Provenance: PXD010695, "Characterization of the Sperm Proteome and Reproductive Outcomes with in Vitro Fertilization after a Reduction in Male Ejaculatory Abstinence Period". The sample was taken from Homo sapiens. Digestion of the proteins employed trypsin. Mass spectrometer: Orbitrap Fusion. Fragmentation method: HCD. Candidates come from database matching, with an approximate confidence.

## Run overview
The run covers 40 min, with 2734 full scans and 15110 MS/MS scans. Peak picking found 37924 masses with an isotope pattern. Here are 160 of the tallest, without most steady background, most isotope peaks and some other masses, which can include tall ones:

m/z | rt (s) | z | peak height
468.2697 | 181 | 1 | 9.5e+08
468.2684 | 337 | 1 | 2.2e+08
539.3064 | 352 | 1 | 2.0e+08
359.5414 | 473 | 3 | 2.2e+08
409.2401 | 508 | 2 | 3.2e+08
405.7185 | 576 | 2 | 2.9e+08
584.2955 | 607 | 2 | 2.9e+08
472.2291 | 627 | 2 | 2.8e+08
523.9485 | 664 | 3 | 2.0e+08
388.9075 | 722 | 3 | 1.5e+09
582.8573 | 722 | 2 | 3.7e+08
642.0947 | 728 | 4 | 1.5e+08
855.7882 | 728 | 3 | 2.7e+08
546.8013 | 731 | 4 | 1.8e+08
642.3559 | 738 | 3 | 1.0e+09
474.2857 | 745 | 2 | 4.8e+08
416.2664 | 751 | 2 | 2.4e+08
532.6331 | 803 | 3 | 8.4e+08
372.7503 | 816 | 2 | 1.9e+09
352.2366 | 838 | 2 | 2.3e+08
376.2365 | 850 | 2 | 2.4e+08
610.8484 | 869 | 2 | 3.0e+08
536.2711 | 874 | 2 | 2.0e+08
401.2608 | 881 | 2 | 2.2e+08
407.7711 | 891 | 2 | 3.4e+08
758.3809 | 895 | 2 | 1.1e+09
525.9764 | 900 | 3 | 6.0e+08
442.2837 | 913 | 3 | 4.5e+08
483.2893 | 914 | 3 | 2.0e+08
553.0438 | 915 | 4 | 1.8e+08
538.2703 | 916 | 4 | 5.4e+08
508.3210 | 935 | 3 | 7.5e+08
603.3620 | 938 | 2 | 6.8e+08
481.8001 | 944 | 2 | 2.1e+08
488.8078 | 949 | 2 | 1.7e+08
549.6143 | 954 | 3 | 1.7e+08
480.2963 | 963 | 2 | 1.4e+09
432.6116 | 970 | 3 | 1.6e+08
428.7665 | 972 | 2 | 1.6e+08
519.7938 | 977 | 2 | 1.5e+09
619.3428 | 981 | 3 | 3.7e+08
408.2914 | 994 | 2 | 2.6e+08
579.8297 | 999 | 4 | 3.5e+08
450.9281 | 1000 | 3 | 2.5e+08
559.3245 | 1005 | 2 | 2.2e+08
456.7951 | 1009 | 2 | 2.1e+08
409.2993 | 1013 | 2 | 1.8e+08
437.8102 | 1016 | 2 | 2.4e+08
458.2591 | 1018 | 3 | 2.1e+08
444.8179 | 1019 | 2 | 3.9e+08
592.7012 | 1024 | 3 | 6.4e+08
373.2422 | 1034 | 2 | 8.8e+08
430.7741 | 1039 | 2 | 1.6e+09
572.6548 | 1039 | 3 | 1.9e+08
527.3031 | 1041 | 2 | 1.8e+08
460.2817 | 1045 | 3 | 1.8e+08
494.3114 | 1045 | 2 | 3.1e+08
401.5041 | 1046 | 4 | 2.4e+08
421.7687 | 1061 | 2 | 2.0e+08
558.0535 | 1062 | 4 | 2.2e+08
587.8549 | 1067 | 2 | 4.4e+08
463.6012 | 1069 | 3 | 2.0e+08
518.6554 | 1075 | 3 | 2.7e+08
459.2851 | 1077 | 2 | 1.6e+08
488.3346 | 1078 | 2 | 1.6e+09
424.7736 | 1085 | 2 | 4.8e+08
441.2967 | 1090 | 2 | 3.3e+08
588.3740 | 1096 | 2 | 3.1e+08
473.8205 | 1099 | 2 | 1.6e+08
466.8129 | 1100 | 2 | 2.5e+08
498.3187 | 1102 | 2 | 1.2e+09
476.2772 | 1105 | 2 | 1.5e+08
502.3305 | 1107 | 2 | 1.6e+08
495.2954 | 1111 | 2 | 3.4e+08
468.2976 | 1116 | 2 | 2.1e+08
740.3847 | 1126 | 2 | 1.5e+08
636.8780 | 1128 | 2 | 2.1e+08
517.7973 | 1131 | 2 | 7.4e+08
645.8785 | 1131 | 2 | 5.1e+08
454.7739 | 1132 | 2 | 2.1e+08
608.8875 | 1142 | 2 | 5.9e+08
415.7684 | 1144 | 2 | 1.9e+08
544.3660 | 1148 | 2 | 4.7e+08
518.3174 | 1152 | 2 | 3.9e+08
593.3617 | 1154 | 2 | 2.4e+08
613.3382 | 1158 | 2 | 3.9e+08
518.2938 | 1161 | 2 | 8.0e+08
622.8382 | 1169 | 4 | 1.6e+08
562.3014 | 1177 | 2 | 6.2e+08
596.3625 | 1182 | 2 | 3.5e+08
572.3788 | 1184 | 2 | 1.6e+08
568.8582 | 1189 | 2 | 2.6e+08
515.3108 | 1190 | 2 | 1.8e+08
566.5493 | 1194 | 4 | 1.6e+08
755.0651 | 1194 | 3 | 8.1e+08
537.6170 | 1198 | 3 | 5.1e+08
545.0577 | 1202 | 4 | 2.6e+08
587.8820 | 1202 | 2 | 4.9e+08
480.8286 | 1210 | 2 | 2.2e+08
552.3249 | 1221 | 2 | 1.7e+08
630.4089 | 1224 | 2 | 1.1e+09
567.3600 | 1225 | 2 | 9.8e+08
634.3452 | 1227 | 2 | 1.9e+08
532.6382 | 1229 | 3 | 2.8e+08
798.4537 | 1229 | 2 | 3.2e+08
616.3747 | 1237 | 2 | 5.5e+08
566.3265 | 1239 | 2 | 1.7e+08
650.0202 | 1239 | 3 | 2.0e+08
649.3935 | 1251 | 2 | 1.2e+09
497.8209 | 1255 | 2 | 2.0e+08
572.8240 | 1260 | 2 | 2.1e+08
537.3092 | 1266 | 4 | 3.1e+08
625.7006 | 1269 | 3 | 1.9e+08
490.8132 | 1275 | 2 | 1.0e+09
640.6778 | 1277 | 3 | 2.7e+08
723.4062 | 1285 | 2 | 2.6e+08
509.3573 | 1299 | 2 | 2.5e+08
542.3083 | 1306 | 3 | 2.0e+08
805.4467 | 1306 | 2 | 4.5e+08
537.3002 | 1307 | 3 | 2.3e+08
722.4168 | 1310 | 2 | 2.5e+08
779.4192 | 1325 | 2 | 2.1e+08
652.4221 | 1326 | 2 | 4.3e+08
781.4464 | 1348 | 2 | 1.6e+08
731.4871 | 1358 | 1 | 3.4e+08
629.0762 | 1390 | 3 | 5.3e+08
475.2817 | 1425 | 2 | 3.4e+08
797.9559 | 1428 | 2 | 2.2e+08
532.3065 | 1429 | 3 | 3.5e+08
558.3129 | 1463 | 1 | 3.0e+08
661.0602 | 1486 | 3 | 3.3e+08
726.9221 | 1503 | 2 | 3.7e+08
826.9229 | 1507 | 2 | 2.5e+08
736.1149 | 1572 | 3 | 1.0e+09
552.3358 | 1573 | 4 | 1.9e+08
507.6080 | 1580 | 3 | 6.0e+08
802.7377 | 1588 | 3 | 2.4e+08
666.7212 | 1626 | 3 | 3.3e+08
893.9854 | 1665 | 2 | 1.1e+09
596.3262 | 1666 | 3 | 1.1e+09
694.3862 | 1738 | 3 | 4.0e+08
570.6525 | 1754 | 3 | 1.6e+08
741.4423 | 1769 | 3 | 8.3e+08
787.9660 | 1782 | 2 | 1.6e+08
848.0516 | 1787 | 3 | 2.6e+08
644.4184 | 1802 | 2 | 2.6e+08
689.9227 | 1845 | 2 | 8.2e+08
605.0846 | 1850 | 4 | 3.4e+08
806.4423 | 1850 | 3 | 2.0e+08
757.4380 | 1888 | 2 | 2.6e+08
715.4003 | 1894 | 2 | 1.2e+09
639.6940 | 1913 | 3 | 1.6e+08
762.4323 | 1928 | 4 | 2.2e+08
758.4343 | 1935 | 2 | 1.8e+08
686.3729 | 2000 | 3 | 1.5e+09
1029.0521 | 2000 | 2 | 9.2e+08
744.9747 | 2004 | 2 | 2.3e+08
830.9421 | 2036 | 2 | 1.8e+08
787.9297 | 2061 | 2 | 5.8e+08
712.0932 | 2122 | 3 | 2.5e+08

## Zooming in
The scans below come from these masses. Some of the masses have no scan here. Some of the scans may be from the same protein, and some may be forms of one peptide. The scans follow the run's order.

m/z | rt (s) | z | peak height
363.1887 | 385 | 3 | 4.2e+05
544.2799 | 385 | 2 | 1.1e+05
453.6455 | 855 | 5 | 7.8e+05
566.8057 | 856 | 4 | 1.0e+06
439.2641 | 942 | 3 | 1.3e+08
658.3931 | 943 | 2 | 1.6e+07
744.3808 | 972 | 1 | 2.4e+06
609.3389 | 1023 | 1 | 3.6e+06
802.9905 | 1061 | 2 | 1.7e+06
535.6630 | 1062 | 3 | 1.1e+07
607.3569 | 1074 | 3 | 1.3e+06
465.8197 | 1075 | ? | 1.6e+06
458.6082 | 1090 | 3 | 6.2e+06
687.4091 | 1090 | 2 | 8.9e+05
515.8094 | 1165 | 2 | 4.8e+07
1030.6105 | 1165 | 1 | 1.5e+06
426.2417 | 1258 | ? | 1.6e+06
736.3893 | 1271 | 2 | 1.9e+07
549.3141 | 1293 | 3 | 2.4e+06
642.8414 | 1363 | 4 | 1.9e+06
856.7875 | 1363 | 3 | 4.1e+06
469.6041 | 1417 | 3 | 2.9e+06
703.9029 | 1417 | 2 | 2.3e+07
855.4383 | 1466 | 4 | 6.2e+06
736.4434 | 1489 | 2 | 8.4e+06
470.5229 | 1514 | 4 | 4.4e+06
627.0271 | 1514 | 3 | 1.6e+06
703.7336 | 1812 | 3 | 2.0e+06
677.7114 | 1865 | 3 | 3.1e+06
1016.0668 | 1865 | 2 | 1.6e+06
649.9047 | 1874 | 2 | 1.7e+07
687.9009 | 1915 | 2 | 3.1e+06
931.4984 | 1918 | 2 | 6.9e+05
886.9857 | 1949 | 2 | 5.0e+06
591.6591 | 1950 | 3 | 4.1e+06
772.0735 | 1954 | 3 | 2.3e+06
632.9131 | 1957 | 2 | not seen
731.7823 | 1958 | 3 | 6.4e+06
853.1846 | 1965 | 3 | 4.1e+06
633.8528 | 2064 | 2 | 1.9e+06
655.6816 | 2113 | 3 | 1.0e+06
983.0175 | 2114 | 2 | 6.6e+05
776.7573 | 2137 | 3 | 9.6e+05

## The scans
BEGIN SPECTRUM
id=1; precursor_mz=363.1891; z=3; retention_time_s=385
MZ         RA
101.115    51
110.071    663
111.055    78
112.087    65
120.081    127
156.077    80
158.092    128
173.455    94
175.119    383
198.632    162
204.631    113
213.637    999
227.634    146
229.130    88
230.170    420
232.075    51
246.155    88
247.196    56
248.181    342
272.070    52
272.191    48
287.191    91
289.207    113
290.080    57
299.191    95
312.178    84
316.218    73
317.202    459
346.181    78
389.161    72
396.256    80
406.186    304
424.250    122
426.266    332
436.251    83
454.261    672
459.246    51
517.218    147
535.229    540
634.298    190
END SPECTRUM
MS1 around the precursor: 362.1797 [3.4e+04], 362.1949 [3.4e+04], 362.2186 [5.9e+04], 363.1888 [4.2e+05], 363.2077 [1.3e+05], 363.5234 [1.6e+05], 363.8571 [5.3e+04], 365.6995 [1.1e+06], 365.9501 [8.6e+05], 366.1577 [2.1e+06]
Ranked matches: {"[+229.1629]-SHVEC[+57.0215]AR": "secure"}
Annotated peaks: 175.12: y1; 246.16: y2; 406.19: y3; 535.23: y4; 634.30: y5; 317.20: b1; 454.26: b2; 227.63: b2(2+); 158.09: y1-NH3; 229.13: y2-NH3; 389.16: y3-NH3; 517.22: y4-H2O; 436.25: b2-H2O; 289.21: a1; 426.27: a2; 232.08: internal C[+57.0215]A; 272.07: internal EC[+57.0215]-H2O; 290.08: internal EC[+57.0215]; 110.07: imm. H; 112.09: imm. R-NH3; 230.17: cleaved tag

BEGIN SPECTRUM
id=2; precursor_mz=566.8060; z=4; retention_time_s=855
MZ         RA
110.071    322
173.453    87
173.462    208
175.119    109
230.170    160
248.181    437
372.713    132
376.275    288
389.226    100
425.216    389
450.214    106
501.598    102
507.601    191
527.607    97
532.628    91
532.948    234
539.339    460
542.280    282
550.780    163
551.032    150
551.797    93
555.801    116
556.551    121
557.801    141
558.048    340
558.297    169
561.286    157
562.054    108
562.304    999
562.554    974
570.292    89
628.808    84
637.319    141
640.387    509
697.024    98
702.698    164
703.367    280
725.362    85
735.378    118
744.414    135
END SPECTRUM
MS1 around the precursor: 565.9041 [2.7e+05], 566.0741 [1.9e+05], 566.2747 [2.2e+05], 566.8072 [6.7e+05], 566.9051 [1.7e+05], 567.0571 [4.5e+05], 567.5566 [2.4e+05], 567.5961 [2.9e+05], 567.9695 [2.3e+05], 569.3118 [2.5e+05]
Ranked matches: {"[+229.1629]-SVGRDEREDITHTYK[+229.1629]": "probable"}
Annotated peaks: 376.28: y1; 539.34: y2; 640.39: y3; 389.23: y4(2+); 507.60: y10(3+); 744.41: b5; 372.71: b5(2+); 637.32: b9(2+); 425.22: b9(3+); 542.28: b12(3+); 628.81: b9-NH3(2+); 735.38: b11-H2O(2+); 562.30: precursor-H2O(4+); 562.55: precursor-NH3(4+); 110.07: imm. H; 230.17: cleaved tag

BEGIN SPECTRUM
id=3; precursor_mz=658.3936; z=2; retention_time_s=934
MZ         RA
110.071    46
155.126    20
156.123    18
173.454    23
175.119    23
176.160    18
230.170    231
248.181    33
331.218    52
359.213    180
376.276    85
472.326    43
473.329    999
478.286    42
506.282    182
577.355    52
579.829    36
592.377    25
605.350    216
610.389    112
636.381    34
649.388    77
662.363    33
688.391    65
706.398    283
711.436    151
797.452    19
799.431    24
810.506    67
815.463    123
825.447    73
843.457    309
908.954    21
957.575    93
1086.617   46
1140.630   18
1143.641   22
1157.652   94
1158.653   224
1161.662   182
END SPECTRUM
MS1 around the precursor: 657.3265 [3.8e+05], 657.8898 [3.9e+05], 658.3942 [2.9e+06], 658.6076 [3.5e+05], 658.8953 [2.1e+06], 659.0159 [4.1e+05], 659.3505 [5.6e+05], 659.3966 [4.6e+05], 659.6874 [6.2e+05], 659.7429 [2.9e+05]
Ranked matches: {"[+229.1629]-EFVTHPK[+229.1629]": "secure"}
Annotated peaks: 376.28: y1; 473.33: y2; 610.39: y3; 711.44: y4; 810.51: y5; 957.58: y6; 359.21: b1; 506.28: b2; 605.35: b3; 706.40: b4; 843.46: b5; 592.38: y3-H2O; 688.39: b4-H2O; 825.45: b5-H2O; 331.22: a1; 478.29: a2; 577.36: a3; 815.46: a5; 649.39: precursor-H2O(2+); 110.07: imm. H; 230.17: cleaved tag

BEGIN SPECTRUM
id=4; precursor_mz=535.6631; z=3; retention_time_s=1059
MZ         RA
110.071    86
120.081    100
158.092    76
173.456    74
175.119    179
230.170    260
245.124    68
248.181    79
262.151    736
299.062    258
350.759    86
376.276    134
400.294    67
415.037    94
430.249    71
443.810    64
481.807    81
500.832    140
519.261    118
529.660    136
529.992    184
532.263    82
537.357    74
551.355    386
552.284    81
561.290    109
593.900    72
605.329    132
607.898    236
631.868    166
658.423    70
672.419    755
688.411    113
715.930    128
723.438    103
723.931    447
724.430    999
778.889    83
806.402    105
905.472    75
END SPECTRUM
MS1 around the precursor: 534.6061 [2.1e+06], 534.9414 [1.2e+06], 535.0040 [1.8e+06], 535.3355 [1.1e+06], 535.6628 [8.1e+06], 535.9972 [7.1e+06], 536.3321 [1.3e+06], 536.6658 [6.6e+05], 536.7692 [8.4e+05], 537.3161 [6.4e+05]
Ranked matches: {"[+229.1629]-IK[+229.1629]VSNTLESR": "secure"}
Annotated peaks: 175.12: y1; 262.15: y2; 605.33: y5; 806.40: y7; 905.47: y8; 631.87: y9(2+); 350.76: b2(2+); 400.29: b3(2+); 443.81: b4(2+); 500.83: b5(2+); 551.36: b6(2+); 607.90: b7(2+); 672.42: b8(2+); 715.93: b9(2+); 158.09: y1-NH3; 245.12: y2-NH3; 529.66: precursor-H2O(3+); 529.99: precursor-NH3(3+); 230.17: cleaved tag

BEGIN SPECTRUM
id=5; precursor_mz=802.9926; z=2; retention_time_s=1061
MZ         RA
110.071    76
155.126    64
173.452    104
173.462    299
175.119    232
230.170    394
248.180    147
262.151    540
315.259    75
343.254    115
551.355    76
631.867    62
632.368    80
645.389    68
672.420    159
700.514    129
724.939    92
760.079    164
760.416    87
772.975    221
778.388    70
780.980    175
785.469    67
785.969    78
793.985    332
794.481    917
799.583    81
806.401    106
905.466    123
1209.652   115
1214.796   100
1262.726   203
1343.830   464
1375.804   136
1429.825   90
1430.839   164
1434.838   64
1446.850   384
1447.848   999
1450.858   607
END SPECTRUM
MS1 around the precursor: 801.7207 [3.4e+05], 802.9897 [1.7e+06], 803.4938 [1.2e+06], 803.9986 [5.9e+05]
Same neutral mass as scan 4, at another charge and at about the same time. Recurring here: that scan's b6(2+), b8(2+), y1, y2, y7, y8 and y9(2+).
Ranked matches: {"[+229.1629]-IK[+229.1629]VSNTLESR": "secure"}
Annotated peaks: 175.12: y1; 262.15: y2; 806.40: y7; 905.47: y8; 1262.73: y9; 631.87: y9(2+); 343.25: b1; 700.51: b2; 799.58: b3; 551.36: b6(2+); 1214.80: b7; 1343.83: b8; 672.42: b8(2+); 315.26: a1; 793.99: precursor-H2O(2+); 794.48: precursor-NH3(2+); 230.17: cleaved tag; 632.37: y9(2+) isotope

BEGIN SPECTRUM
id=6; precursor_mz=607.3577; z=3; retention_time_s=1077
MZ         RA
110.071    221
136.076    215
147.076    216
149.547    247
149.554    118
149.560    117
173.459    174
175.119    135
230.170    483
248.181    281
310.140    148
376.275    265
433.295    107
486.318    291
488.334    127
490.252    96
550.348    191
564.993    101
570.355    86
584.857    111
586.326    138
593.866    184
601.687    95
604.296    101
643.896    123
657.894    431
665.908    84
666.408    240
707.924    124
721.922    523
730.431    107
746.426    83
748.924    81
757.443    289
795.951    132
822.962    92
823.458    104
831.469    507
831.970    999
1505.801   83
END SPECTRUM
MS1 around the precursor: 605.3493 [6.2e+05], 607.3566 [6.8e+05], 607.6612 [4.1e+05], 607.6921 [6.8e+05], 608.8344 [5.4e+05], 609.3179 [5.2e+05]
Ranked matches: {"[+229.1629]-MENPK[+229.1629]GESLK[+229.1629]": "probable"}
Annotated peaks: 376.28: y1; 665.91: y8(2+); 730.43: y9(2+); 490.25: b2; 604.30: b3; 721.92: y9-NH3(2+); 230.17: cleaved tag

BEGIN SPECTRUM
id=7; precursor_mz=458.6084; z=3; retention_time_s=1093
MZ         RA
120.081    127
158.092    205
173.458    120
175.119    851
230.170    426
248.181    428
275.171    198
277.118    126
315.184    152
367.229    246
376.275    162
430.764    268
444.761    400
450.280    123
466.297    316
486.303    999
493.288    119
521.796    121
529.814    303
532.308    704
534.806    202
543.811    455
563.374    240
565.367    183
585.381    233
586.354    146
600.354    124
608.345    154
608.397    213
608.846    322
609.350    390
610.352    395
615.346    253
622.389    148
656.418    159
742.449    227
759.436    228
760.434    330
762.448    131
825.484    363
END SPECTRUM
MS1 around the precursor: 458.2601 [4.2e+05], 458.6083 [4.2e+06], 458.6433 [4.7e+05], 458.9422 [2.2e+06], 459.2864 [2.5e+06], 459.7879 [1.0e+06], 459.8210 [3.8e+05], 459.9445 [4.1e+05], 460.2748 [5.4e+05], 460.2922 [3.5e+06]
Ranked matches: {"[+229.1629]-YRPLEPTLR": "secure"}
Annotated peaks: 175.12: y1; 486.30: y4; 615.35: y5; 825.48: y7; 275.17: b2(2+); 444.76: b5(2+); 493.29: b6(2+); 543.81: b7(2+); 600.35: b8(2+); 158.09: y1-NH3; 532.31: b2-NH3; 315.18: b3-NH3(2+); 742.45: b4-NH3; 534.81: b7-H2O(2+); 230.17: cleaved tag

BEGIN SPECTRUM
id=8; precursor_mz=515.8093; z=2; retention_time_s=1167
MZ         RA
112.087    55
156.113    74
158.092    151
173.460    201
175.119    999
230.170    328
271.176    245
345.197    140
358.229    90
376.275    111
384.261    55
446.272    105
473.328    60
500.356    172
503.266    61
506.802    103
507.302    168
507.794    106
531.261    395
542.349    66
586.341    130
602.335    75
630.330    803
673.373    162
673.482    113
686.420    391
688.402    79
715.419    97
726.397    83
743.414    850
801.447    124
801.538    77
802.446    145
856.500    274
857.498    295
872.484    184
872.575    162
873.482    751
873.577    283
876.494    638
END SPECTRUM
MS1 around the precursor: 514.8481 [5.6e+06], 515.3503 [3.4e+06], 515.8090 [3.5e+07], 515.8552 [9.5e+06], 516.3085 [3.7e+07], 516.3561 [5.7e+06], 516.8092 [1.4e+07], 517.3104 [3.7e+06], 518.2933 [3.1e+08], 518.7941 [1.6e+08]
Ranked matches: {"[+229.1629]-DGEVLLR": "secure"}
Annotated peaks: 175.12: y1; 500.36: y4; 686.42: y6; 345.20: b1; 531.26: b3; 630.33: b4; 743.41: b5; 856.50: b6; 158.09: y1-NH3; 271.18: y2-NH3; 384.26: y3-NH3; 503.27: a3; 602.34: a4; 715.42: a5; 506.80: precursor-H2O(2+); 112.09: imm. R-NH3; 230.17: cleaved tag; 857.50: b6 isotope

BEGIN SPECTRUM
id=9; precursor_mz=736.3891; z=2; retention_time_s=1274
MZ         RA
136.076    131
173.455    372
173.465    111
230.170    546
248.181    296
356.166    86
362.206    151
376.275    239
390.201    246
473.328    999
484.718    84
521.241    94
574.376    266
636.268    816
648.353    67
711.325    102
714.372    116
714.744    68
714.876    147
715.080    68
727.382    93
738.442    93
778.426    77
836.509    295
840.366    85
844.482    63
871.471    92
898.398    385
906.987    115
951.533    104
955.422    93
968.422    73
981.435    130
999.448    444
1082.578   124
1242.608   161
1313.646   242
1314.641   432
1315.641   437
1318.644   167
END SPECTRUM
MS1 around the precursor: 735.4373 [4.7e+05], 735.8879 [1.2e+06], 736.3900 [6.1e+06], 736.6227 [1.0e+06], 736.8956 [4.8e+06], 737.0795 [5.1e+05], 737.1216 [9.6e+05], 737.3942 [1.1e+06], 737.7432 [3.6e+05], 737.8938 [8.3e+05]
Ranked matches: {"[+229.1629]-C[+57.0215]MDVYTPK[+229.1629]": "secure"}
Annotated peaks: 376.28: y1; 473.33: y2; 574.38: y3; 836.51: y5; 951.53: y6; 1082.58: y7; 390.20: b1; 521.24: b2; 636.27: b3; 898.40: b5; 999.45: b6; 981.44: b6-H2O; 362.21: a1; 727.38: precursor-H2O(2+); 136.08: imm. Y; 230.17: cleaved tag

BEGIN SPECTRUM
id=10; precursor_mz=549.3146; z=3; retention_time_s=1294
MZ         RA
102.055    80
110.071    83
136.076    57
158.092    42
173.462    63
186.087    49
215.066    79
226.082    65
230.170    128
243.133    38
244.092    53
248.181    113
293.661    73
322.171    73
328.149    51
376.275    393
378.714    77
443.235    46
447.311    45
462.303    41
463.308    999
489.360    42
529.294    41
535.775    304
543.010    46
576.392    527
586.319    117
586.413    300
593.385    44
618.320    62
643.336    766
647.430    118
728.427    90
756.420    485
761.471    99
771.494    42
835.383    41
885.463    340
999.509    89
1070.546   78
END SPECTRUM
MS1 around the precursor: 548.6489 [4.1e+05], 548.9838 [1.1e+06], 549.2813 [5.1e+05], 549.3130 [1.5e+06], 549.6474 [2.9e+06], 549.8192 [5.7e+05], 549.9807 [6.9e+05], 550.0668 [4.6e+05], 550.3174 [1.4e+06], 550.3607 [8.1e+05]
Ranked matches: {"[+229.1629]-NAGGGGLENALSK[+229.1629]": "secure"}
Annotated peaks: 376.28: y1; 463.31: y2; 576.39: y3; 647.43: y4; 761.47: y5; 529.29: b4; 586.32: b5; 643.34: b6; 756.42: b7; 885.46: b8; 999.51: b9; 1070.55: b10; 728.43: a7; 158.09: internal NA-CO; 186.09: internal NA; 226.08: internal EN-H2O; 243.13: internal LE; 244.09: internal EN; 102.06: imm. E; 230.17: cleaved tag

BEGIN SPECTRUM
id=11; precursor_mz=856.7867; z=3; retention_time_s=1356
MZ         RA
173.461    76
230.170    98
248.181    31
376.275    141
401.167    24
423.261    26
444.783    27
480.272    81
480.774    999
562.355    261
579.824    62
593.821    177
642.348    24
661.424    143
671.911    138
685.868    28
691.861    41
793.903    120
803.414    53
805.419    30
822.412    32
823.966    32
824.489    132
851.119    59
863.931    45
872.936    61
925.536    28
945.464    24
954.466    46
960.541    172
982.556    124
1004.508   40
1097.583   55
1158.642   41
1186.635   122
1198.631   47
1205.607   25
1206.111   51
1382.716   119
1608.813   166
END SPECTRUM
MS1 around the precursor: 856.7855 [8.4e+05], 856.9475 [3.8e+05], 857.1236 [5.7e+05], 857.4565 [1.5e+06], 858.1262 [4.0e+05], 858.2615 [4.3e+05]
Ranked matches: {"[+229.1629]-EK[+229.1629]EDPEPSTDGTYVWK[+229.1629]": "secure"}
Annotated peaks: 376.28: y1; 562.36: y2; 661.42: y3; 824.49: y4; 925.54: y5; 982.56: y6; 1097.58: y7; 1198.63: y8; 1382.72: y10; 691.86: y10(2+); 1608.81: y12; 423.26: b3(2+); 960.54: b4; 480.77: b4(2+); 1186.64: b6; 593.82: b6(2+); 642.35: b7(2+); 685.87: b8(2+); 793.90: b10(2+); 822.41: b11(2+); 872.94: b12(2+); 954.47: b13(2+); 863.93: b12-H2O(2+); 945.46: b13-H2O(2+); 1158.64: a6; 851.12: precursor-NH3(3+); 401.17: internal PSTD; 230.17: cleaved tag

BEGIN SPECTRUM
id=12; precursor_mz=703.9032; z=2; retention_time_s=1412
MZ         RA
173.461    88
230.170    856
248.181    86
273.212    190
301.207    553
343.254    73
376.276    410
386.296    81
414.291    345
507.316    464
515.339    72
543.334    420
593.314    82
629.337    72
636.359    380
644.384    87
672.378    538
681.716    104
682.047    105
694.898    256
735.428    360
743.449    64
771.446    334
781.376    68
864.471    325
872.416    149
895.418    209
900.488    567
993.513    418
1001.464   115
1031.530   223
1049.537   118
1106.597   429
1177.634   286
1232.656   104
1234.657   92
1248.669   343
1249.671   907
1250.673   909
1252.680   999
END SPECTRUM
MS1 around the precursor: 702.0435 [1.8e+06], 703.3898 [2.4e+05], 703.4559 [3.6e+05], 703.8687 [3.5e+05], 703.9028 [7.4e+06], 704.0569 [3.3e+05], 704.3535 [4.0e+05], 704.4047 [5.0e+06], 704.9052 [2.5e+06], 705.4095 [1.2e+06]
Ranked matches: {"[+229.1629]-ALEEVEMK[+229.1629]": "secure"}
Annotated peaks: 376.28: y1; 507.32: y2; 636.36: y3; 735.43: y4; 864.47: y5; 993.51: y6; 1106.60: y7; 301.21: b1; 414.29: b2; 543.33: b3; 672.38: b4; 771.45: b5; 900.49: b6; 1031.53: b7; 273.21: a1; 386.30: a2; 515.34: a3; 644.38: a4; 743.45: a5; 694.90: precursor-H2O(2+); 230.17: cleaved tag

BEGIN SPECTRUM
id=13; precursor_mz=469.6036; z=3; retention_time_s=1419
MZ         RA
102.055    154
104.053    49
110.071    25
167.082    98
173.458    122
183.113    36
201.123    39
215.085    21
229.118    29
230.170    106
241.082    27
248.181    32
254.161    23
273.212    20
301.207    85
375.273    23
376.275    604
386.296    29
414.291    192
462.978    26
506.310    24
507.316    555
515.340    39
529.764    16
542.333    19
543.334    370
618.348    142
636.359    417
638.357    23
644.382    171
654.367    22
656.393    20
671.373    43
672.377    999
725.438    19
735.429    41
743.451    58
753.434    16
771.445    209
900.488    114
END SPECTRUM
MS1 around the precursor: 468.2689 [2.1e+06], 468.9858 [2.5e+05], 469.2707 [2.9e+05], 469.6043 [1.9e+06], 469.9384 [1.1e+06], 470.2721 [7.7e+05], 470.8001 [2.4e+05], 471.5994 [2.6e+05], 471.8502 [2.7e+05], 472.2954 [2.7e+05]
Same neutral mass as scan 12, in a different charge state and at about the same time. Shared peaks include that scan's b3, b4, b5, b6, y1, y2, y3 and y4.
Ranked matches: {"[+229.1629]-ALEEVEMK[+229.1629]": "secure"}
Annotated peaks: 376.28: y1; 507.32: y2; 254.16: y2(2+); 636.36: y3; 735.43: y4; 301.21: b1; 414.29: b2; 543.33: b3; 672.38: b4; 771.45: b5; 900.49: b6; 618.35: y3-H2O; 654.37: b4-H2O; 753.43: b5-H2O; 273.21: a1; 386.30: a2; 515.34: a3; 644.38: a4; 743.45: a5; 201.12: internal EV-CO; 229.12: internal EV; 102.06: imm. E; 104.05: imm. M; 230.17: cleaved tag

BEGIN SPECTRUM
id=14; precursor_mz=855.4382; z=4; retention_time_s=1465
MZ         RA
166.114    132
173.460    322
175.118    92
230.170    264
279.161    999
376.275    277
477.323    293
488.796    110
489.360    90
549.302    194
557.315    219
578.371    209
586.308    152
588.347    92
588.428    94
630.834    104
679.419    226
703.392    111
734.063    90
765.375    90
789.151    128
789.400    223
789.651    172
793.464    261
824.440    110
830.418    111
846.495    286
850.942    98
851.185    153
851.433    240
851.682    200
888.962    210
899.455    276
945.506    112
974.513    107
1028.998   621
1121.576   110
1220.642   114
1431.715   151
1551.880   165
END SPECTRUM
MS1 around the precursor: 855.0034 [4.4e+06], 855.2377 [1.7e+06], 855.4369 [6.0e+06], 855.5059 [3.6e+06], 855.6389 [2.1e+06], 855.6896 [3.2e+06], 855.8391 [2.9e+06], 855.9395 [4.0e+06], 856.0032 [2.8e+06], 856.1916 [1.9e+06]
Ranked matches: {"[+229.1629]-K[+229.1629]YPEAQTENQEIGWDSEALVDPERR": "probable"}
Annotated peaks: 175.12: y1; 166.11: y2(2+); 557.32: y4; 279.16: y4(2+); 586.31: y10(2+); 765.38: y13(2+); 488.80: b4(2+); 588.35: b6(2+); 703.39: b8(2+); 824.44: b10(2+); 888.96: b11(2+); 945.51: b12(2+); 1431.72: b21(2+); 850.94: precursor-H2O(4+); 851.19: precursor-NH3(4+); 230.17: cleaved tag; 851.43: precursor-NH3(4+) isotope; 851.68: precursor-NH3(4+) 2nd isotope

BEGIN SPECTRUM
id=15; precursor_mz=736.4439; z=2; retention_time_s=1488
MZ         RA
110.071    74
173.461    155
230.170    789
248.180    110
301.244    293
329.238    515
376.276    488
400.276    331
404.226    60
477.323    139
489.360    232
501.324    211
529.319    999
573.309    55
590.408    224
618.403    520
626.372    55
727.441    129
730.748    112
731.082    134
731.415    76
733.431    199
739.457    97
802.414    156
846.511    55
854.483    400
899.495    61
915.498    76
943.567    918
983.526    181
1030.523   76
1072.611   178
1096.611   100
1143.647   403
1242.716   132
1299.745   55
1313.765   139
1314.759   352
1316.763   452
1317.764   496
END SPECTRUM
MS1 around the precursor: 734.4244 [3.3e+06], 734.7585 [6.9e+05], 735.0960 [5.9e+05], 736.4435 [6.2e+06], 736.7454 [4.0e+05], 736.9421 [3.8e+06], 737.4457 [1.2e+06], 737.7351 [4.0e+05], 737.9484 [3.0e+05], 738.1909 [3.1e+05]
Ranked matches: {"[+229.1629]-VAEPIDELK[+229.1629]": "secure"}
Annotated peaks: 376.28: y1; 489.36: y2; 618.40: y3; 733.43: y4; 846.51: y5; 943.57: y6; 1072.61: y7; 1143.65: y8; 329.24: b1; 400.28: b2; 529.32: b3; 626.37: b4; 739.46: b5; 854.48: b6; 983.53: b7; 1096.61: b8; 301.24: a1; 501.32: a3; 727.44: precursor-H2O(2+); 230.17: cleaved tag

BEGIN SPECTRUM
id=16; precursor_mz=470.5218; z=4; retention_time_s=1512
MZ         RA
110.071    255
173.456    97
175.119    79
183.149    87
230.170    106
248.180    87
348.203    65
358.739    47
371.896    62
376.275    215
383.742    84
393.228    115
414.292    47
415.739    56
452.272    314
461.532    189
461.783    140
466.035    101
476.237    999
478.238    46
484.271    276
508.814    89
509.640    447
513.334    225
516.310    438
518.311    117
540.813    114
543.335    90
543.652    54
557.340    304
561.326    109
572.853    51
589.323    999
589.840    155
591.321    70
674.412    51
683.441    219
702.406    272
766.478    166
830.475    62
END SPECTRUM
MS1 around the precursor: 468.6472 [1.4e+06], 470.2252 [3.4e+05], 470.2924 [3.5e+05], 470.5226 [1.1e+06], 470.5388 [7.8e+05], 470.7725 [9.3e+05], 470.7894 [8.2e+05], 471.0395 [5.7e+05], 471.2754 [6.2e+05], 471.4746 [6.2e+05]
Ranked matches: {"[+229.1629]-MDLLPLHM[+15.9949]GLHK[+229.1629]": "secure"}
Annotated peaks: 376.28: y1; 513.33: y2; 683.44: y4; 830.48: y5; 415.74: y5(2+); 484.27: y6(2+); 540.81: y7(2+); 393.23: y8(3+); 476.24: b2; 589.32: b3; 702.41: b4; 766.48: y5-CH4SO; 383.74: y5-CH4SO(2+); 452.27: y6-CH4SO(2+); 508.81: y7-CH4SO(2+); 561.33: a3; 674.41: a4; 348.20: internal PLH; 110.07: imm. H; 230.17: cleaved tag

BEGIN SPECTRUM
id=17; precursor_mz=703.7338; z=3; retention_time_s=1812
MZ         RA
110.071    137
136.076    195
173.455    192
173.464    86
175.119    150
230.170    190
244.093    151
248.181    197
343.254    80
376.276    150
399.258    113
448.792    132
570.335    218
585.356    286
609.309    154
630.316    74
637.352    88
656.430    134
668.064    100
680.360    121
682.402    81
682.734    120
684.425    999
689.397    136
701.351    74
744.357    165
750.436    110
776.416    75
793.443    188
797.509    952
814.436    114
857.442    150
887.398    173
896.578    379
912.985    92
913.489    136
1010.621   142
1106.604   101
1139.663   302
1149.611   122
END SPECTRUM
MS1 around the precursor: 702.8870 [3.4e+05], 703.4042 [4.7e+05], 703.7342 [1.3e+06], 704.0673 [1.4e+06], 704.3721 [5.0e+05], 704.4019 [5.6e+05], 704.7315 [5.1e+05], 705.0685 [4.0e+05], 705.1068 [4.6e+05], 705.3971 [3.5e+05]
Ranked matches: {"QAEALRPFGEAPRELRLR": "uncertain", "[+229.1629]-NRHAQGEK[+229.1629]TAGINVR": "outside chance"}
The evidence is split between these peptides.
Annotated peaks, taking the likeliest candidate: 175.12: y1; 1010.62: y8; 1139.66: y9; 570.34: y9(2+); 913.49: b8

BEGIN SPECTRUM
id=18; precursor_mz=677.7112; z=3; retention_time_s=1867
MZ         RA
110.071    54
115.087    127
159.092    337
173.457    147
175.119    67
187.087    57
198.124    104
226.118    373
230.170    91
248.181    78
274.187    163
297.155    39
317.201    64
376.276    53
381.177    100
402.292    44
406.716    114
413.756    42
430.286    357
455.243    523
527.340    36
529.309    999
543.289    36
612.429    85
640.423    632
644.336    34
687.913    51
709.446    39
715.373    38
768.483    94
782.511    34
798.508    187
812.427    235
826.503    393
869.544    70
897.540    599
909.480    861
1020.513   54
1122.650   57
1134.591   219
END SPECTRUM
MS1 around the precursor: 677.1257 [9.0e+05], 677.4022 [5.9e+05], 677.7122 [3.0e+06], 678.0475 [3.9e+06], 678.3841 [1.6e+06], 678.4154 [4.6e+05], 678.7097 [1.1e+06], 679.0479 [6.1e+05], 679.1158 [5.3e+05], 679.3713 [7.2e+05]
Ranked matches: {"[+229.1629]-SLPLWAPQPPADPGSLR": "secure"}
Annotated peaks: 175.12: y1; 529.31: y5; 644.34: y6; 715.37: y7; 812.43: y8; 406.72: y8(2+); 909.48: y9; 455.24: y9(2+); 1134.59: y11; 317.20: b1; 430.29: b2; 527.34: b3; 640.42: b4; 826.50: b5; 897.54: b6; 1122.65: b8; 1020.51: y10-NH3; 402.29: a2; 612.43: a4; 798.51: a5; 869.54: a6; 198.12: internal PQ-CO; 226.12: internal PQ; 297.16: internal APQ; 381.18: internal PPAD; 159.09: imm. W; 230.17: cleaved tag

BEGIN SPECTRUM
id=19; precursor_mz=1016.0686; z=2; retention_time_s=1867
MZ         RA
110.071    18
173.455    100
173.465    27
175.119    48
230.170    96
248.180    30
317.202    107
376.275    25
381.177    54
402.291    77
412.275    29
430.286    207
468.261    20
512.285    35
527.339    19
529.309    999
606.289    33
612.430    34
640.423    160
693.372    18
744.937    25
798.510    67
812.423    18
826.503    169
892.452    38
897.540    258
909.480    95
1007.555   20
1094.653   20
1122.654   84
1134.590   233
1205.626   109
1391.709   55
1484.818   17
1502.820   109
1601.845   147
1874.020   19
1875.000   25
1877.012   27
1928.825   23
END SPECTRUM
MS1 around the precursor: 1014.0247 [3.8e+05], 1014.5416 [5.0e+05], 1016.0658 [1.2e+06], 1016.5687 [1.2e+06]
The same neutral mass as scan 18, at another charge and at about the same time. Recurring here: scan 18's b5, b6, b8, y1, y5, y8, y9 and y11.
Ranked matches: {"[+229.1629]-SLPLWAPQPPADPGSLR": "secure"}
Annotated peaks: 175.12: y1; 529.31: y5; 812.42: y8; 909.48: y9; 1134.59: y11; 1205.63: y12; 1391.71: y13; 1601.85: y15; 317.20: b1; 430.29: b2; 527.34: b3; 640.42: b4; 826.50: b5; 897.54: b6; 1122.65: b8; 1502.82: b12; 512.29: y5-NH3; 892.45: y9-NH3; 412.28: b2-H2O; 1484.82: b12-H2O; 402.29: a2; 612.43: a4; 798.51: a5; 1094.65: a8; 1007.56: precursor-NH3(2+); 381.18: internal PPAD; 468.26: internal PLWA; 606.29: internal PQPPAD; 693.37: internal PLWAPQ; 230.17: cleaved tag

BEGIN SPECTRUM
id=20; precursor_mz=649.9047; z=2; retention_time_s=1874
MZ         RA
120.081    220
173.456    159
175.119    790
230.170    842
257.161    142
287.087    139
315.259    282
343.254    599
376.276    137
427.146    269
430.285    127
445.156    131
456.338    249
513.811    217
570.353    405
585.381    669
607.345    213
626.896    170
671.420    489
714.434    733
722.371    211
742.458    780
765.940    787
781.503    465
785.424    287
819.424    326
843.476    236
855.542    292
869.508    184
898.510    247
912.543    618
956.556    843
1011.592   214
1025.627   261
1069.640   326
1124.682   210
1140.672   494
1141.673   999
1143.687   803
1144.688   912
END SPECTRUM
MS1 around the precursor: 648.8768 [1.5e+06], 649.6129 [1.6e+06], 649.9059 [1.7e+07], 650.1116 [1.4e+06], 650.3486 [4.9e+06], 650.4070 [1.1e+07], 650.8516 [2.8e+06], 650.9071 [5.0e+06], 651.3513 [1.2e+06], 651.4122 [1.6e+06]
Ranked matches: {"[+229.1629]-LLEPVMIVR": "secure"}
Annotated peaks: 175.12: y1; 714.43: y6; 843.48: y7; 956.56: y8; 343.25: b1; 456.34: b2; 585.38: b3; 781.50: b5; 912.54: b6; 1025.63: b7; 257.16: y2-NH3; 315.26: a1; 230.17: cleaved tag
Probably mixed in: [+229.1629]-LSPEELLLR (2+, m/z 649.90): 430.29: b2; 785.42: b5; 869.51: y7; 898.51: b6; 1011.59: b7; 1124.68: b8

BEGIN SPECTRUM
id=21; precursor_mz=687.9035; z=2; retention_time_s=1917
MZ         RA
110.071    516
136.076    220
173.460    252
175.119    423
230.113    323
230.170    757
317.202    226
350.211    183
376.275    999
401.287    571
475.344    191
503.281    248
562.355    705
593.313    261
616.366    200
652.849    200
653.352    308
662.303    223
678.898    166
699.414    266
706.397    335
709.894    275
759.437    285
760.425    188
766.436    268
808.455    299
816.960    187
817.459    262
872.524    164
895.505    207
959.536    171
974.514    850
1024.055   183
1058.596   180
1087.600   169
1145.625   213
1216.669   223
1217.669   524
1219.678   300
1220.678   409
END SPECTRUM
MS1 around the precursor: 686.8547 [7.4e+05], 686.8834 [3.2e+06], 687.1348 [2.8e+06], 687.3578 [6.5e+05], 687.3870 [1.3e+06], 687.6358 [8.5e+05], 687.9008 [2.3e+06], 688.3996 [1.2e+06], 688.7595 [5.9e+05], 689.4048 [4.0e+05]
Ranked matches: {"[+229.1629]-SWIGSVDILR": "secure"}
Annotated peaks: 175.12: y1; 401.29: y3; 759.44: y7; 872.52: y8; 1058.60: y9; 317.20: b1; 503.28: b2; 616.37: b3; 760.43: b5; 974.51: b7; 1087.60: b8; 678.90: precursor-H2O(2+); 230.17: cleaved tag

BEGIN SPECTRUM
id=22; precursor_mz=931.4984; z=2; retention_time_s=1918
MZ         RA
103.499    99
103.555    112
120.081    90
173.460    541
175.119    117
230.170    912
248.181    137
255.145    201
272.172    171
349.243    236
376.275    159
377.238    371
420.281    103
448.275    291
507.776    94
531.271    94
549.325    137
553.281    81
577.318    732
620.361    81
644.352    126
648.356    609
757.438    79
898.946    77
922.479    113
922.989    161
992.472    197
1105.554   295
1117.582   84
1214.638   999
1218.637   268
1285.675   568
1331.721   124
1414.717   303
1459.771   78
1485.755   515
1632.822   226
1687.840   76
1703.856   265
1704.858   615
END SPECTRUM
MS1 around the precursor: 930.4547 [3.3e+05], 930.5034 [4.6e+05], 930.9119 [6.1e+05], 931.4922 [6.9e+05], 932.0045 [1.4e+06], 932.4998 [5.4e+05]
Ranked matches: {"[+229.1629]-FAEAPSC[+57.0215]LIIQMPR": "secure"}
Annotated peaks: 175.12: y1; 272.17: y2; 531.27: y4; 644.35: y5; 757.44: y6; 1117.58: y9; 1214.64: y10; 1285.68: y11; 1414.72: y12; 1485.76: y13; 377.24: b1; 448.28: b2; 577.32: b3; 648.36: b4; 992.47: b7; 1105.55: b8; 1218.64: b9; 1331.72: b10; 1459.77: b11; 255.15: y2-NH3; 349.24: a1; 420.28: a2; 549.33: a3; 620.36: a4; 922.99: precursor-NH3(2+); 120.08: imm. F; 230.17: cleaved tag

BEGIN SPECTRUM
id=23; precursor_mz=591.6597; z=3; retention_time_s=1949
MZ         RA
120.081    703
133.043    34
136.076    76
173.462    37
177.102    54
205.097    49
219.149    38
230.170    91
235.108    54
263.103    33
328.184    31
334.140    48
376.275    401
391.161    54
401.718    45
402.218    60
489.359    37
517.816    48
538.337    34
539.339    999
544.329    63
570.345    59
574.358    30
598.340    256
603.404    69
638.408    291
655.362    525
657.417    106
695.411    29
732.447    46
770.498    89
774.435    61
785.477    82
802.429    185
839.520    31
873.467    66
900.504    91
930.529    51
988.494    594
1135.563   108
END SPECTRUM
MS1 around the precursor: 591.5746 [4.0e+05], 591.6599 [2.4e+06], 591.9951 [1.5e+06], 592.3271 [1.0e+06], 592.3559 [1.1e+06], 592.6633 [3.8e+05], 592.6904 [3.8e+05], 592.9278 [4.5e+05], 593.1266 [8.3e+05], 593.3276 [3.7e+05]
Ranked matches: {"[+229.1629]-DGPVGFADFVYK[+229.1629]": "secure"}
Annotated peaks: 376.28: y1; 539.34: y2; 638.41: y3; 785.48: y4; 900.50: y5; 402.22: b2; 598.34: b4; 655.36: b5; 802.43: b6; 873.47: b7; 988.49: b8; 1135.56: b9; 570.35: a4; 774.44: a6; 177.10: internal GF-CO; 205.10: internal GF; 235.11: internal DF-CO; 263.10: internal DF; 334.14: internal FAD; 391.16: internal GFAD; 120.08: imm. F; 136.08: imm. Y; 230.17: cleaved tag

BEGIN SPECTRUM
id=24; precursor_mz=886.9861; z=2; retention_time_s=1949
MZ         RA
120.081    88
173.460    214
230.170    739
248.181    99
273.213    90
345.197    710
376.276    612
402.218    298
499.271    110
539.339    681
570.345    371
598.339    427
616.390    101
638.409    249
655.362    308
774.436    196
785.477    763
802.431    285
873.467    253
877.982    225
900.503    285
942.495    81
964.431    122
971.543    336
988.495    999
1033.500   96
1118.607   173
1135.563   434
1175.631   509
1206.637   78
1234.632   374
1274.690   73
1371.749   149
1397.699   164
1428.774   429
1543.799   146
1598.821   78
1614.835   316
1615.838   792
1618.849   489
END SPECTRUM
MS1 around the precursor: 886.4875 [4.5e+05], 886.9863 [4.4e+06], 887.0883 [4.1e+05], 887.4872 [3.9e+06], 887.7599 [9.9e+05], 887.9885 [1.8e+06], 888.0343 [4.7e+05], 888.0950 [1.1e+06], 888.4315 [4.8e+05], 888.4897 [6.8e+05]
The same neutral mass as scan 23, in a different charge state and at about the same time. The peaks in common include that scan's b7, b8, b9, y1, y2, y3, y4 and y5.
Ranked matches: {"[+229.1629]-DGPVGFADFVYK[+229.1629]": "secure"}
Annotated peaks: 376.28: y1; 539.34: y2; 638.41: y3; 785.48: y4; 900.50: y5; 971.54: y6; 1118.61: y7; 1175.63: y8; 1274.69: y9; 1371.75: y10; 1428.77: y11; 345.20: b1; 402.22: b2; 499.27: b3; 598.34: b4; 655.36: b5; 802.43: b6; 873.47: b7; 988.50: b8; 1135.56: b9; 1234.63: b10; 1397.70: b11; 570.35: a4; 774.44: a6; 1206.64: a10; 877.98: precursor-H2O(2+); 120.08: imm. F; 230.17: cleaved tag

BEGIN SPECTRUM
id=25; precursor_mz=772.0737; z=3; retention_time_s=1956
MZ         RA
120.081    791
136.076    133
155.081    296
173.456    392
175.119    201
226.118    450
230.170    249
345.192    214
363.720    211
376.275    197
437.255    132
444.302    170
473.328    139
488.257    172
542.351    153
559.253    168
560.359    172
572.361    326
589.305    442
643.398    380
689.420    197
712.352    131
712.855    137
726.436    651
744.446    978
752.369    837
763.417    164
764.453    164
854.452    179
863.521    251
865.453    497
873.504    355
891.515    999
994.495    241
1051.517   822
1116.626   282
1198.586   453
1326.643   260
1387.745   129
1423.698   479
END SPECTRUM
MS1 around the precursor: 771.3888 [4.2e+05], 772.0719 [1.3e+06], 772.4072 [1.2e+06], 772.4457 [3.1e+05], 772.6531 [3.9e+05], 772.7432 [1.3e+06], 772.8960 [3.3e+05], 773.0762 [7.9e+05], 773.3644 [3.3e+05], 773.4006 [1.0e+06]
Ranked matches: {"[+229.1629]-TLQATFPGAFGELYTQNAR": "secure"}
Annotated peaks: 175.12: y1; 488.26: y4; 589.31: y5; 752.37: y6; 865.45: y7; 994.50: y8; 1051.52: y9; 1198.59: y10; 1326.64: y12; 1423.70: y13; 712.35: y13(2+); 444.30: b2; 572.36: b3; 643.40: b4; 744.45: b5; 891.52: b6; 1116.63: b9; 726.44: b5-H2O; 873.50: b6-H2O; 863.52: a6; 155.08: internal PG; 226.12: internal PGA; 559.25: internal PGAFGE; 120.08: imm. F; 136.08: imm. Y; 230.17: cleaved tag; 712.86: y13(2+) isotope

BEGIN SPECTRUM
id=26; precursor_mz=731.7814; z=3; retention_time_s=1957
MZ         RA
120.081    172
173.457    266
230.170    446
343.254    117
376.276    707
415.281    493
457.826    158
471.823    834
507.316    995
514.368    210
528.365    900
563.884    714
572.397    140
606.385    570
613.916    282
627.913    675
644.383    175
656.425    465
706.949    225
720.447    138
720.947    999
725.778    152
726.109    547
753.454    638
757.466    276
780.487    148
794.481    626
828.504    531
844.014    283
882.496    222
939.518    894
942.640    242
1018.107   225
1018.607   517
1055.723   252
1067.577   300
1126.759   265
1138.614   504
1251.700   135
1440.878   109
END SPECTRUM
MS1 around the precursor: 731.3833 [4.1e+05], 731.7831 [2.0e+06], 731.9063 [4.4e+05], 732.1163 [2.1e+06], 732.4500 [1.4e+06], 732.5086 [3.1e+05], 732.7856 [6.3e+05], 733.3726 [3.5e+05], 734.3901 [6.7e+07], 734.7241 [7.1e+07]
Ranked matches: {"[+229.1629]-IK[+229.1629]ELIAQGEFVMK[+229.1629]": "secure"}
Annotated peaks: 376.28: y1; 507.32: y2; 606.39: y3; 753.45: y4; 882.50: y5; 939.52: y6; 1067.58: y7; 1138.61: y8; 1251.70: y9; 343.25: b1; 415.28: b3(2+); 942.64: b4; 471.82: b4(2+); 1055.72: b5; 528.37: b5(2+); 1126.76: b6; 563.88: b6(2+); 627.91: b7(2+); 656.43: b8(2+); 1440.88: b9; 720.95: b9(2+); 794.48: b10(2+); 844.01: b11(2+); 725.78: precursor-H2O(3+); 726.11: precursor-NH3(3+); 120.08: imm. F; 230.17: cleaved tag

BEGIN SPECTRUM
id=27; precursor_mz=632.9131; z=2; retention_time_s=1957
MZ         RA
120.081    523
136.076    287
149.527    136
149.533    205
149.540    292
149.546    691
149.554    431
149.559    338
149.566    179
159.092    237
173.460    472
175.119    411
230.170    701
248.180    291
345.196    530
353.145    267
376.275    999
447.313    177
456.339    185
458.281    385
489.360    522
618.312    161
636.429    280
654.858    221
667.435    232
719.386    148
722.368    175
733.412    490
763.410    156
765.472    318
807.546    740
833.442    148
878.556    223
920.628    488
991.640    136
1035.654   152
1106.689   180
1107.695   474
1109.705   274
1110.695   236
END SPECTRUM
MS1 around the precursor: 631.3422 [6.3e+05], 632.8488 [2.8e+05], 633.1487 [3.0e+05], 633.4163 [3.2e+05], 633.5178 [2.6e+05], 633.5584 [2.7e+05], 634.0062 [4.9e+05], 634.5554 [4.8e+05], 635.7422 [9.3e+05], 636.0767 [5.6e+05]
Ranked matches: {"[+229.1629]-DLPPILLVR": "secure"}
Annotated peaks: 175.12: y1; 807.55: y7; 920.63: y8; 345.20: b1; 458.28: b2; 765.47: b5; 878.56: b6; 991.64: b7; 230.17: cleaved tag

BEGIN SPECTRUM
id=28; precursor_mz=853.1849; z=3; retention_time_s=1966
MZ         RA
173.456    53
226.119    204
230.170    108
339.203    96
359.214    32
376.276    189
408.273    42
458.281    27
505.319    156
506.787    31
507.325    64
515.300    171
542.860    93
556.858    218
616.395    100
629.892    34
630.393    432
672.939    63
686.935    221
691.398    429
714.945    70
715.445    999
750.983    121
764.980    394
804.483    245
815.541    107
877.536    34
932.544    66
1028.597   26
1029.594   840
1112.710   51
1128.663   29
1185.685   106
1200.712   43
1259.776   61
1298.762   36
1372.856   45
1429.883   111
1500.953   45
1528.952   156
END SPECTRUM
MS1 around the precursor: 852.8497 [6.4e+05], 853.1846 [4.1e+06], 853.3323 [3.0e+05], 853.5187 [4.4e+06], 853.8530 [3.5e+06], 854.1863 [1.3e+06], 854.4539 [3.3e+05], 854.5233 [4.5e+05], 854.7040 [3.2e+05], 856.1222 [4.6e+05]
Ranked matches: {"[+229.1629]-EVK[+229.1629]PTVFIGVPQIWEK[+229.1629]": "secure"}
Annotated peaks: 376.28: y1; 505.32: y2; 691.40: y3; 804.48: y4; 932.54: y5; 1029.59: y6; 515.30: y6(2+); 1128.66: y7; 1185.69: y8; 1298.76: y9; 359.21: b1; 458.28: b2; 815.54: b3; 408.27: b3(2+); 507.33: b5(2+); 1112.71: b6; 556.86: b6(2+); 1259.78: b7; 630.39: b7(2+); 1372.86: b8; 686.94: b8(2+); 1429.88: b9; 715.45: b9(2+); 1528.95: b10; 764.98: b10(2+); 877.54: b12(2+); 506.79: y6-NH3(2+); 1500.95: a10; 226.12: internal PQ; 339.20: internal PQI; 230.17: cleaved tag

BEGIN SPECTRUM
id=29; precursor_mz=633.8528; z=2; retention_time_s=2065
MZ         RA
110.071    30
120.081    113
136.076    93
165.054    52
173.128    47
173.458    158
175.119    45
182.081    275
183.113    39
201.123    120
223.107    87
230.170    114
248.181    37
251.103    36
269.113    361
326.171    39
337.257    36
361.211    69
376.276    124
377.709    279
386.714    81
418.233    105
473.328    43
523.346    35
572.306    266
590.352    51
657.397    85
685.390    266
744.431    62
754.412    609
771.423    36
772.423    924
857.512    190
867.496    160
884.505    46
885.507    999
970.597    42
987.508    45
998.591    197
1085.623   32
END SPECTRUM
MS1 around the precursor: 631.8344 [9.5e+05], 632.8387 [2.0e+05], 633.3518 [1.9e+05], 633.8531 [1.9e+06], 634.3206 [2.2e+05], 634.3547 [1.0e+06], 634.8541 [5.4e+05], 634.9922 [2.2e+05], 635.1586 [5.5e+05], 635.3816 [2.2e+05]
Ranked matches: {"[+229.1629]-MGPGLSLISY": "secure"}
Annotated peaks: 182.08: y1; 269.11: y2; 361.21: b1; 418.23: b2; 572.31: b4; 685.39: b5; 772.42: b6; 885.51: b7; 998.59: b8; 1085.62: b9; 251.10: y2-H2O; 754.41: b6-H2O; 867.50: b7-H2O; 657.40: a5; 744.43: a6; 857.51: a7; 970.60: a8; 173.13: internal LS-CO; 183.11: internal LS-H2O; 201.12: internal LS; 136.08: imm. Y; 230.17: cleaved tag

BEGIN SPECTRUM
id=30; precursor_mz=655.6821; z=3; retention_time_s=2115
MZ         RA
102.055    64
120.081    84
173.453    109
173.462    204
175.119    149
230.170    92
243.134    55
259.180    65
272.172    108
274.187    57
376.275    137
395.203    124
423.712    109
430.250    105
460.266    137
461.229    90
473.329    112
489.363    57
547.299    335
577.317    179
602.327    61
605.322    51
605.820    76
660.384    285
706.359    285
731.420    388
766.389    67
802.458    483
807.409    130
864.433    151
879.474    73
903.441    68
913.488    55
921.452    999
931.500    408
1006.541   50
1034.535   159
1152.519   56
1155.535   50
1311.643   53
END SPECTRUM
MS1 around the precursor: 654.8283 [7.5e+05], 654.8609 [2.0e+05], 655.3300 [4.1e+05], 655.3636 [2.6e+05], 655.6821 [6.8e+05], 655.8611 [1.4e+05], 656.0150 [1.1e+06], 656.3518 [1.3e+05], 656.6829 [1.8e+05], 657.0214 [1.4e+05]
Ranked matches: {"[+229.1629]-EAFETGGLEAALSWVR": "secure"}
Annotated peaks: 175.12: y1; 274.19: y2; 460.27: y3; 547.30: y4; 660.38: y5; 731.42: y6; 802.46: y7; 931.50: y8; 430.25: b2; 577.32: b3; 706.36: b4; 807.41: b5; 864.43: b6; 921.45: b7; 1034.54: b8; 913.49: y8-H2O; 903.44: b7-H2O; 1006.54: a8; 243.13: internal LE; 102.06: imm. E; 120.08: imm. F; 230.17: cleaved tag

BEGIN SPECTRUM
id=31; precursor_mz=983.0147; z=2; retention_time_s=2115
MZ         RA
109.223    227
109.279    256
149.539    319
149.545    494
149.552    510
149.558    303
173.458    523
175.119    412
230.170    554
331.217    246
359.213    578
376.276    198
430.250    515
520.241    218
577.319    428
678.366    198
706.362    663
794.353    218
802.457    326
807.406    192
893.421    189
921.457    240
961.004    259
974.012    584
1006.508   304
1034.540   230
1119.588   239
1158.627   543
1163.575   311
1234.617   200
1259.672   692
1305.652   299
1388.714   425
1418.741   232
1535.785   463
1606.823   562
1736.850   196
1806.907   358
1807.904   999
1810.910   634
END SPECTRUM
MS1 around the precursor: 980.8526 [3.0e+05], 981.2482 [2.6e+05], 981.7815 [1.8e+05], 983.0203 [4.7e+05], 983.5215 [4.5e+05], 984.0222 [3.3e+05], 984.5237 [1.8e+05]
Same neutral mass as scan 30, in a different charge state and at about the same time. Recurring here: that scan's b2, b3, b4, b5, b7, b8, y1 and y7.
Ranked matches: {"[+229.1629]-EAFETGGLEAALSWVR": "secure"}
Annotated peaks: 175.12: y1; 802.46: y7; 1158.63: y11; 1259.67: y12; 1388.71: y13; 1535.79: y14; 1606.82: y15; 359.21: b1; 430.25: b2; 577.32: b3; 706.36: b4; 807.41: b5; 921.46: b7; 1034.54: b8; 1163.58: b9; 1234.62: b10; 1305.65: b11; 1418.74: b12; 331.22: a1; 678.37: a4; 974.01: precursor-H2O(2+); 230.17: cleaved tag

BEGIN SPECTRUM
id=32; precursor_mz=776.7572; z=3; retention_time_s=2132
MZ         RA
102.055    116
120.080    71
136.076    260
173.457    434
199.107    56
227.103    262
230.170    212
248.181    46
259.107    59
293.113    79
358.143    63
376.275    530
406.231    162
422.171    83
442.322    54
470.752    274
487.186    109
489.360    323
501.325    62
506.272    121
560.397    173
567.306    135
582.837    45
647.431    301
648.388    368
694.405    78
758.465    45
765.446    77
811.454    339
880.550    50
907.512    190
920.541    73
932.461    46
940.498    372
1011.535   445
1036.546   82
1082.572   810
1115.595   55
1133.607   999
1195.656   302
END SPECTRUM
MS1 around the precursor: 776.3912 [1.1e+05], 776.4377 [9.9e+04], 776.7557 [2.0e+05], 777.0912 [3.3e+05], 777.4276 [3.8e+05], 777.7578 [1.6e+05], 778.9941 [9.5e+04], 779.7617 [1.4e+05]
Ranked matches: {"[+229.1629]-LASFYEAAIPEMESAIK[+229.1629]": "secure"}
Annotated peaks: 376.28: y1; 489.36: y2; 560.40: y3; 647.43: y4; 907.51: y6; 1036.55: y7; 1133.61: y8; 567.31: y8(2+); 501.33: b3; 648.39: b4; 811.45: b5; 940.50: b6; 1011.54: b7; 1082.57: b8; 1195.66: b9; 758.47: y5-H2O; 1115.60: y8-H2O; 199.11: internal PE-CO; 227.10: internal PE; 293.11: internal YE; 358.14: internal PEM; 487.19: internal PEME; 102.06: imm. E; 120.08: imm. F; 136.08: imm. Y; 230.17: cleaved tag

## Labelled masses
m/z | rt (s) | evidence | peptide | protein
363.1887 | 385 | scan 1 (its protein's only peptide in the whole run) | [+229.1629]-SHVEC[+57.0215]AR | SMU1 (rests on one peptide)
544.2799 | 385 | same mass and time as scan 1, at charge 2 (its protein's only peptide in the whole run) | [+229.1629]-SHVEC[+57.0215]AR | SMU1 (rests on one peptide)
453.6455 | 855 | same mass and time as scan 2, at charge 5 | [+229.1629]-SVGRDEREDITHTYK[+229.1629] | TGM2
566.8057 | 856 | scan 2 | [+229.1629]-SVGRDEREDITHTYK[+229.1629] | TGM2
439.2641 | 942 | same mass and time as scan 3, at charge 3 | [+229.1629]-EFVTHPK[+229.1629] | LAP3
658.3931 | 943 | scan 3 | [+229.1629]-EFVTHPK[+229.1629] | LAP3
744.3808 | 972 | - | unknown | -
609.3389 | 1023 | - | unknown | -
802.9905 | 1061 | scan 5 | [+229.1629]-IK[+229.1629]VSNTLESR | ATP6V1E2 (or a close relative)
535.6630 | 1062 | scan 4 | [+229.1629]-IK[+229.1629]VSNTLESR | ATP6V1E2 (or a close relative)
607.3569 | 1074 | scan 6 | [+229.1629]-MENPK[+229.1629]GESLK[+229.1629] | IRGQ
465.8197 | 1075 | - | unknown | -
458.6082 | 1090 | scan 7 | [+229.1629]-YRPLEPTLR | SPATA17
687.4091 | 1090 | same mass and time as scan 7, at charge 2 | [+229.1629]-YRPLEPTLR | SPATA17
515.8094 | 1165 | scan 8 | [+229.1629]-DGEVLLR | ACSBG2 (or a close relative)
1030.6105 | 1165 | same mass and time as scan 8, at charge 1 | [+229.1629]-DGEVLLR | ACSBG2 (or a close relative)
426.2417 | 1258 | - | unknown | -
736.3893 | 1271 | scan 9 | [+229.1629]-C[+57.0215]MDVYTPK[+229.1629] | CSNK2B
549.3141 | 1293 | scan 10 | [+229.1629]-NAGGGGLENALSK[+229.1629] | IRGQ
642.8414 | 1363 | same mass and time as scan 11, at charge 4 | [+229.1629]-EK[+229.1629]EDPEPSTDGTYVWK[+229.1629] | PCYOX1
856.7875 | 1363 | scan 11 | [+229.1629]-EK[+229.1629]EDPEPSTDGTYVWK[+229.1629] | PCYOX1
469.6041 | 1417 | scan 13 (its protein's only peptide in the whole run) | [+229.1629]-ALEEVEMK[+229.1629] | C10orf62 (rests on one peptide)
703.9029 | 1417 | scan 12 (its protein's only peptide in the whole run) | [+229.1629]-ALEEVEMK[+229.1629] | C10orf62 (rests on one peptide)
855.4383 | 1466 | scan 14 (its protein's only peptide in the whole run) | [+229.1629]-K[+229.1629]YPEAQTENQEIGWDSEALVDPERR | CFAP144P1 (rests on one peptide)
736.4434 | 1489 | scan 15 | [+229.1629]-VAEPIDELK[+229.1629] | SPATA17
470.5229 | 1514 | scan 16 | [+229.1629]-MDLLPLHM[+15.9949]GLHK[+229.1629] | TGM2
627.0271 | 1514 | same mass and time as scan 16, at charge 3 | [+229.1629]-MDLLPLHM[+15.9949]GLHK[+229.1629] | TGM2
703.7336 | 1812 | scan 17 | QAEALRPFGEAPRELRLR (only a guess) | GPC1, if the peptide is right
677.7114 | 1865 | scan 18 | [+229.1629]-SLPLWAPQPPADPGSLR | CD177
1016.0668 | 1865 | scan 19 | [+229.1629]-SLPLWAPQPPADPGSLR | CD177
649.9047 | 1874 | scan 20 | [+229.1629]-LLEPVMIVR | ATP6V1E2
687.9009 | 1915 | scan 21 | [+229.1629]-SWIGSVDILR | TGM2
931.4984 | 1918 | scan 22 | [+229.1629]-FAEAPSC[+57.0215]LIIQMPR | CYLD
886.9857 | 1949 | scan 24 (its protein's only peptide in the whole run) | [+229.1629]-DGPVGFADFVYK[+229.1629] | XPOT (rests on one peptide)
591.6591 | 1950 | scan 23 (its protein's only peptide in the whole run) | [+229.1629]-DGPVGFADFVYK[+229.1629] | XPOT (rests on one peptide)
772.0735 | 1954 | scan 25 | [+229.1629]-TLQATFPGAFGELYTQNAR | GPC1
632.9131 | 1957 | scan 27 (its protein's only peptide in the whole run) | [+229.1629]-DLPPILLVR | SLC12A2 (rests on one peptide)
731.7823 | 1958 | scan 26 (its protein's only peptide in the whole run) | [+229.1629]-IK[+229.1629]ELIAQGEFVMK[+229.1629] | ETFRF1 (rests on one peptide)
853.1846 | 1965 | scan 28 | [+229.1629]-EVK[+229.1629]PTVFIGVPQIWEK[+229.1629] | ACSBG2
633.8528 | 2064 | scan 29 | [+229.1629]-MGPGLSLISY | CD177
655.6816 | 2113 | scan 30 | [+229.1629]-EAFETGGLEAALSWVR | IRGQ
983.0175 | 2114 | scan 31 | [+229.1629]-EAFETGGLEAALSWVR | IRGQ
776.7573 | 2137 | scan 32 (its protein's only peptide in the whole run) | [+229.1629]-LASFYEAAIPEMESAIK[+229.1629] | ASCC2 (rests on one peptide)

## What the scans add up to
- Scans 2, 16 and 21: 3 peptides of Protein-glutamine gamma-glutamyltransferase 2 (TGM2, P21980). These scans cover residues 253-262, 430-444 and 652-663 of its 687 residues.
- Scans 4, 5 and 20: 2 peptides of V-type proton ATPase subunit E 2 (ATP6V1E2, Q96A05). These scans cover residues 127-135 and 190-199 of its 226 residues. 1 of the peptides could also come from a close relative.
- Scans 6, 10, 30 and 31: 3 peptides of Immunity-related GTPase family Q protein (IRGQ, Q8WZA9). These scans cover residues 199-214 and 346-368 of its 623 residues.
- Scans 7 and 15: 2 peptides of Spermatogenesis-associated protein 17 (SPATA17, Q96L03). These scans cover residues 255-272 of its 361 residues.
- Scans 8 and 28: 2 peptides of Long-chain-fatty-acid--CoA ligase ACSBG2 (ACSBG2, Q5FVE4). These scans cover residues 33-39 and 311-326 of its 666 residues. 1 of the peptides could also come from a close relative.
- Scans 18, 19 and 29: 2 peptides of CD177 antigen (CD177, Q8N6Q3). These scans cover residues 91-100 and 116-132 of its 437 residues.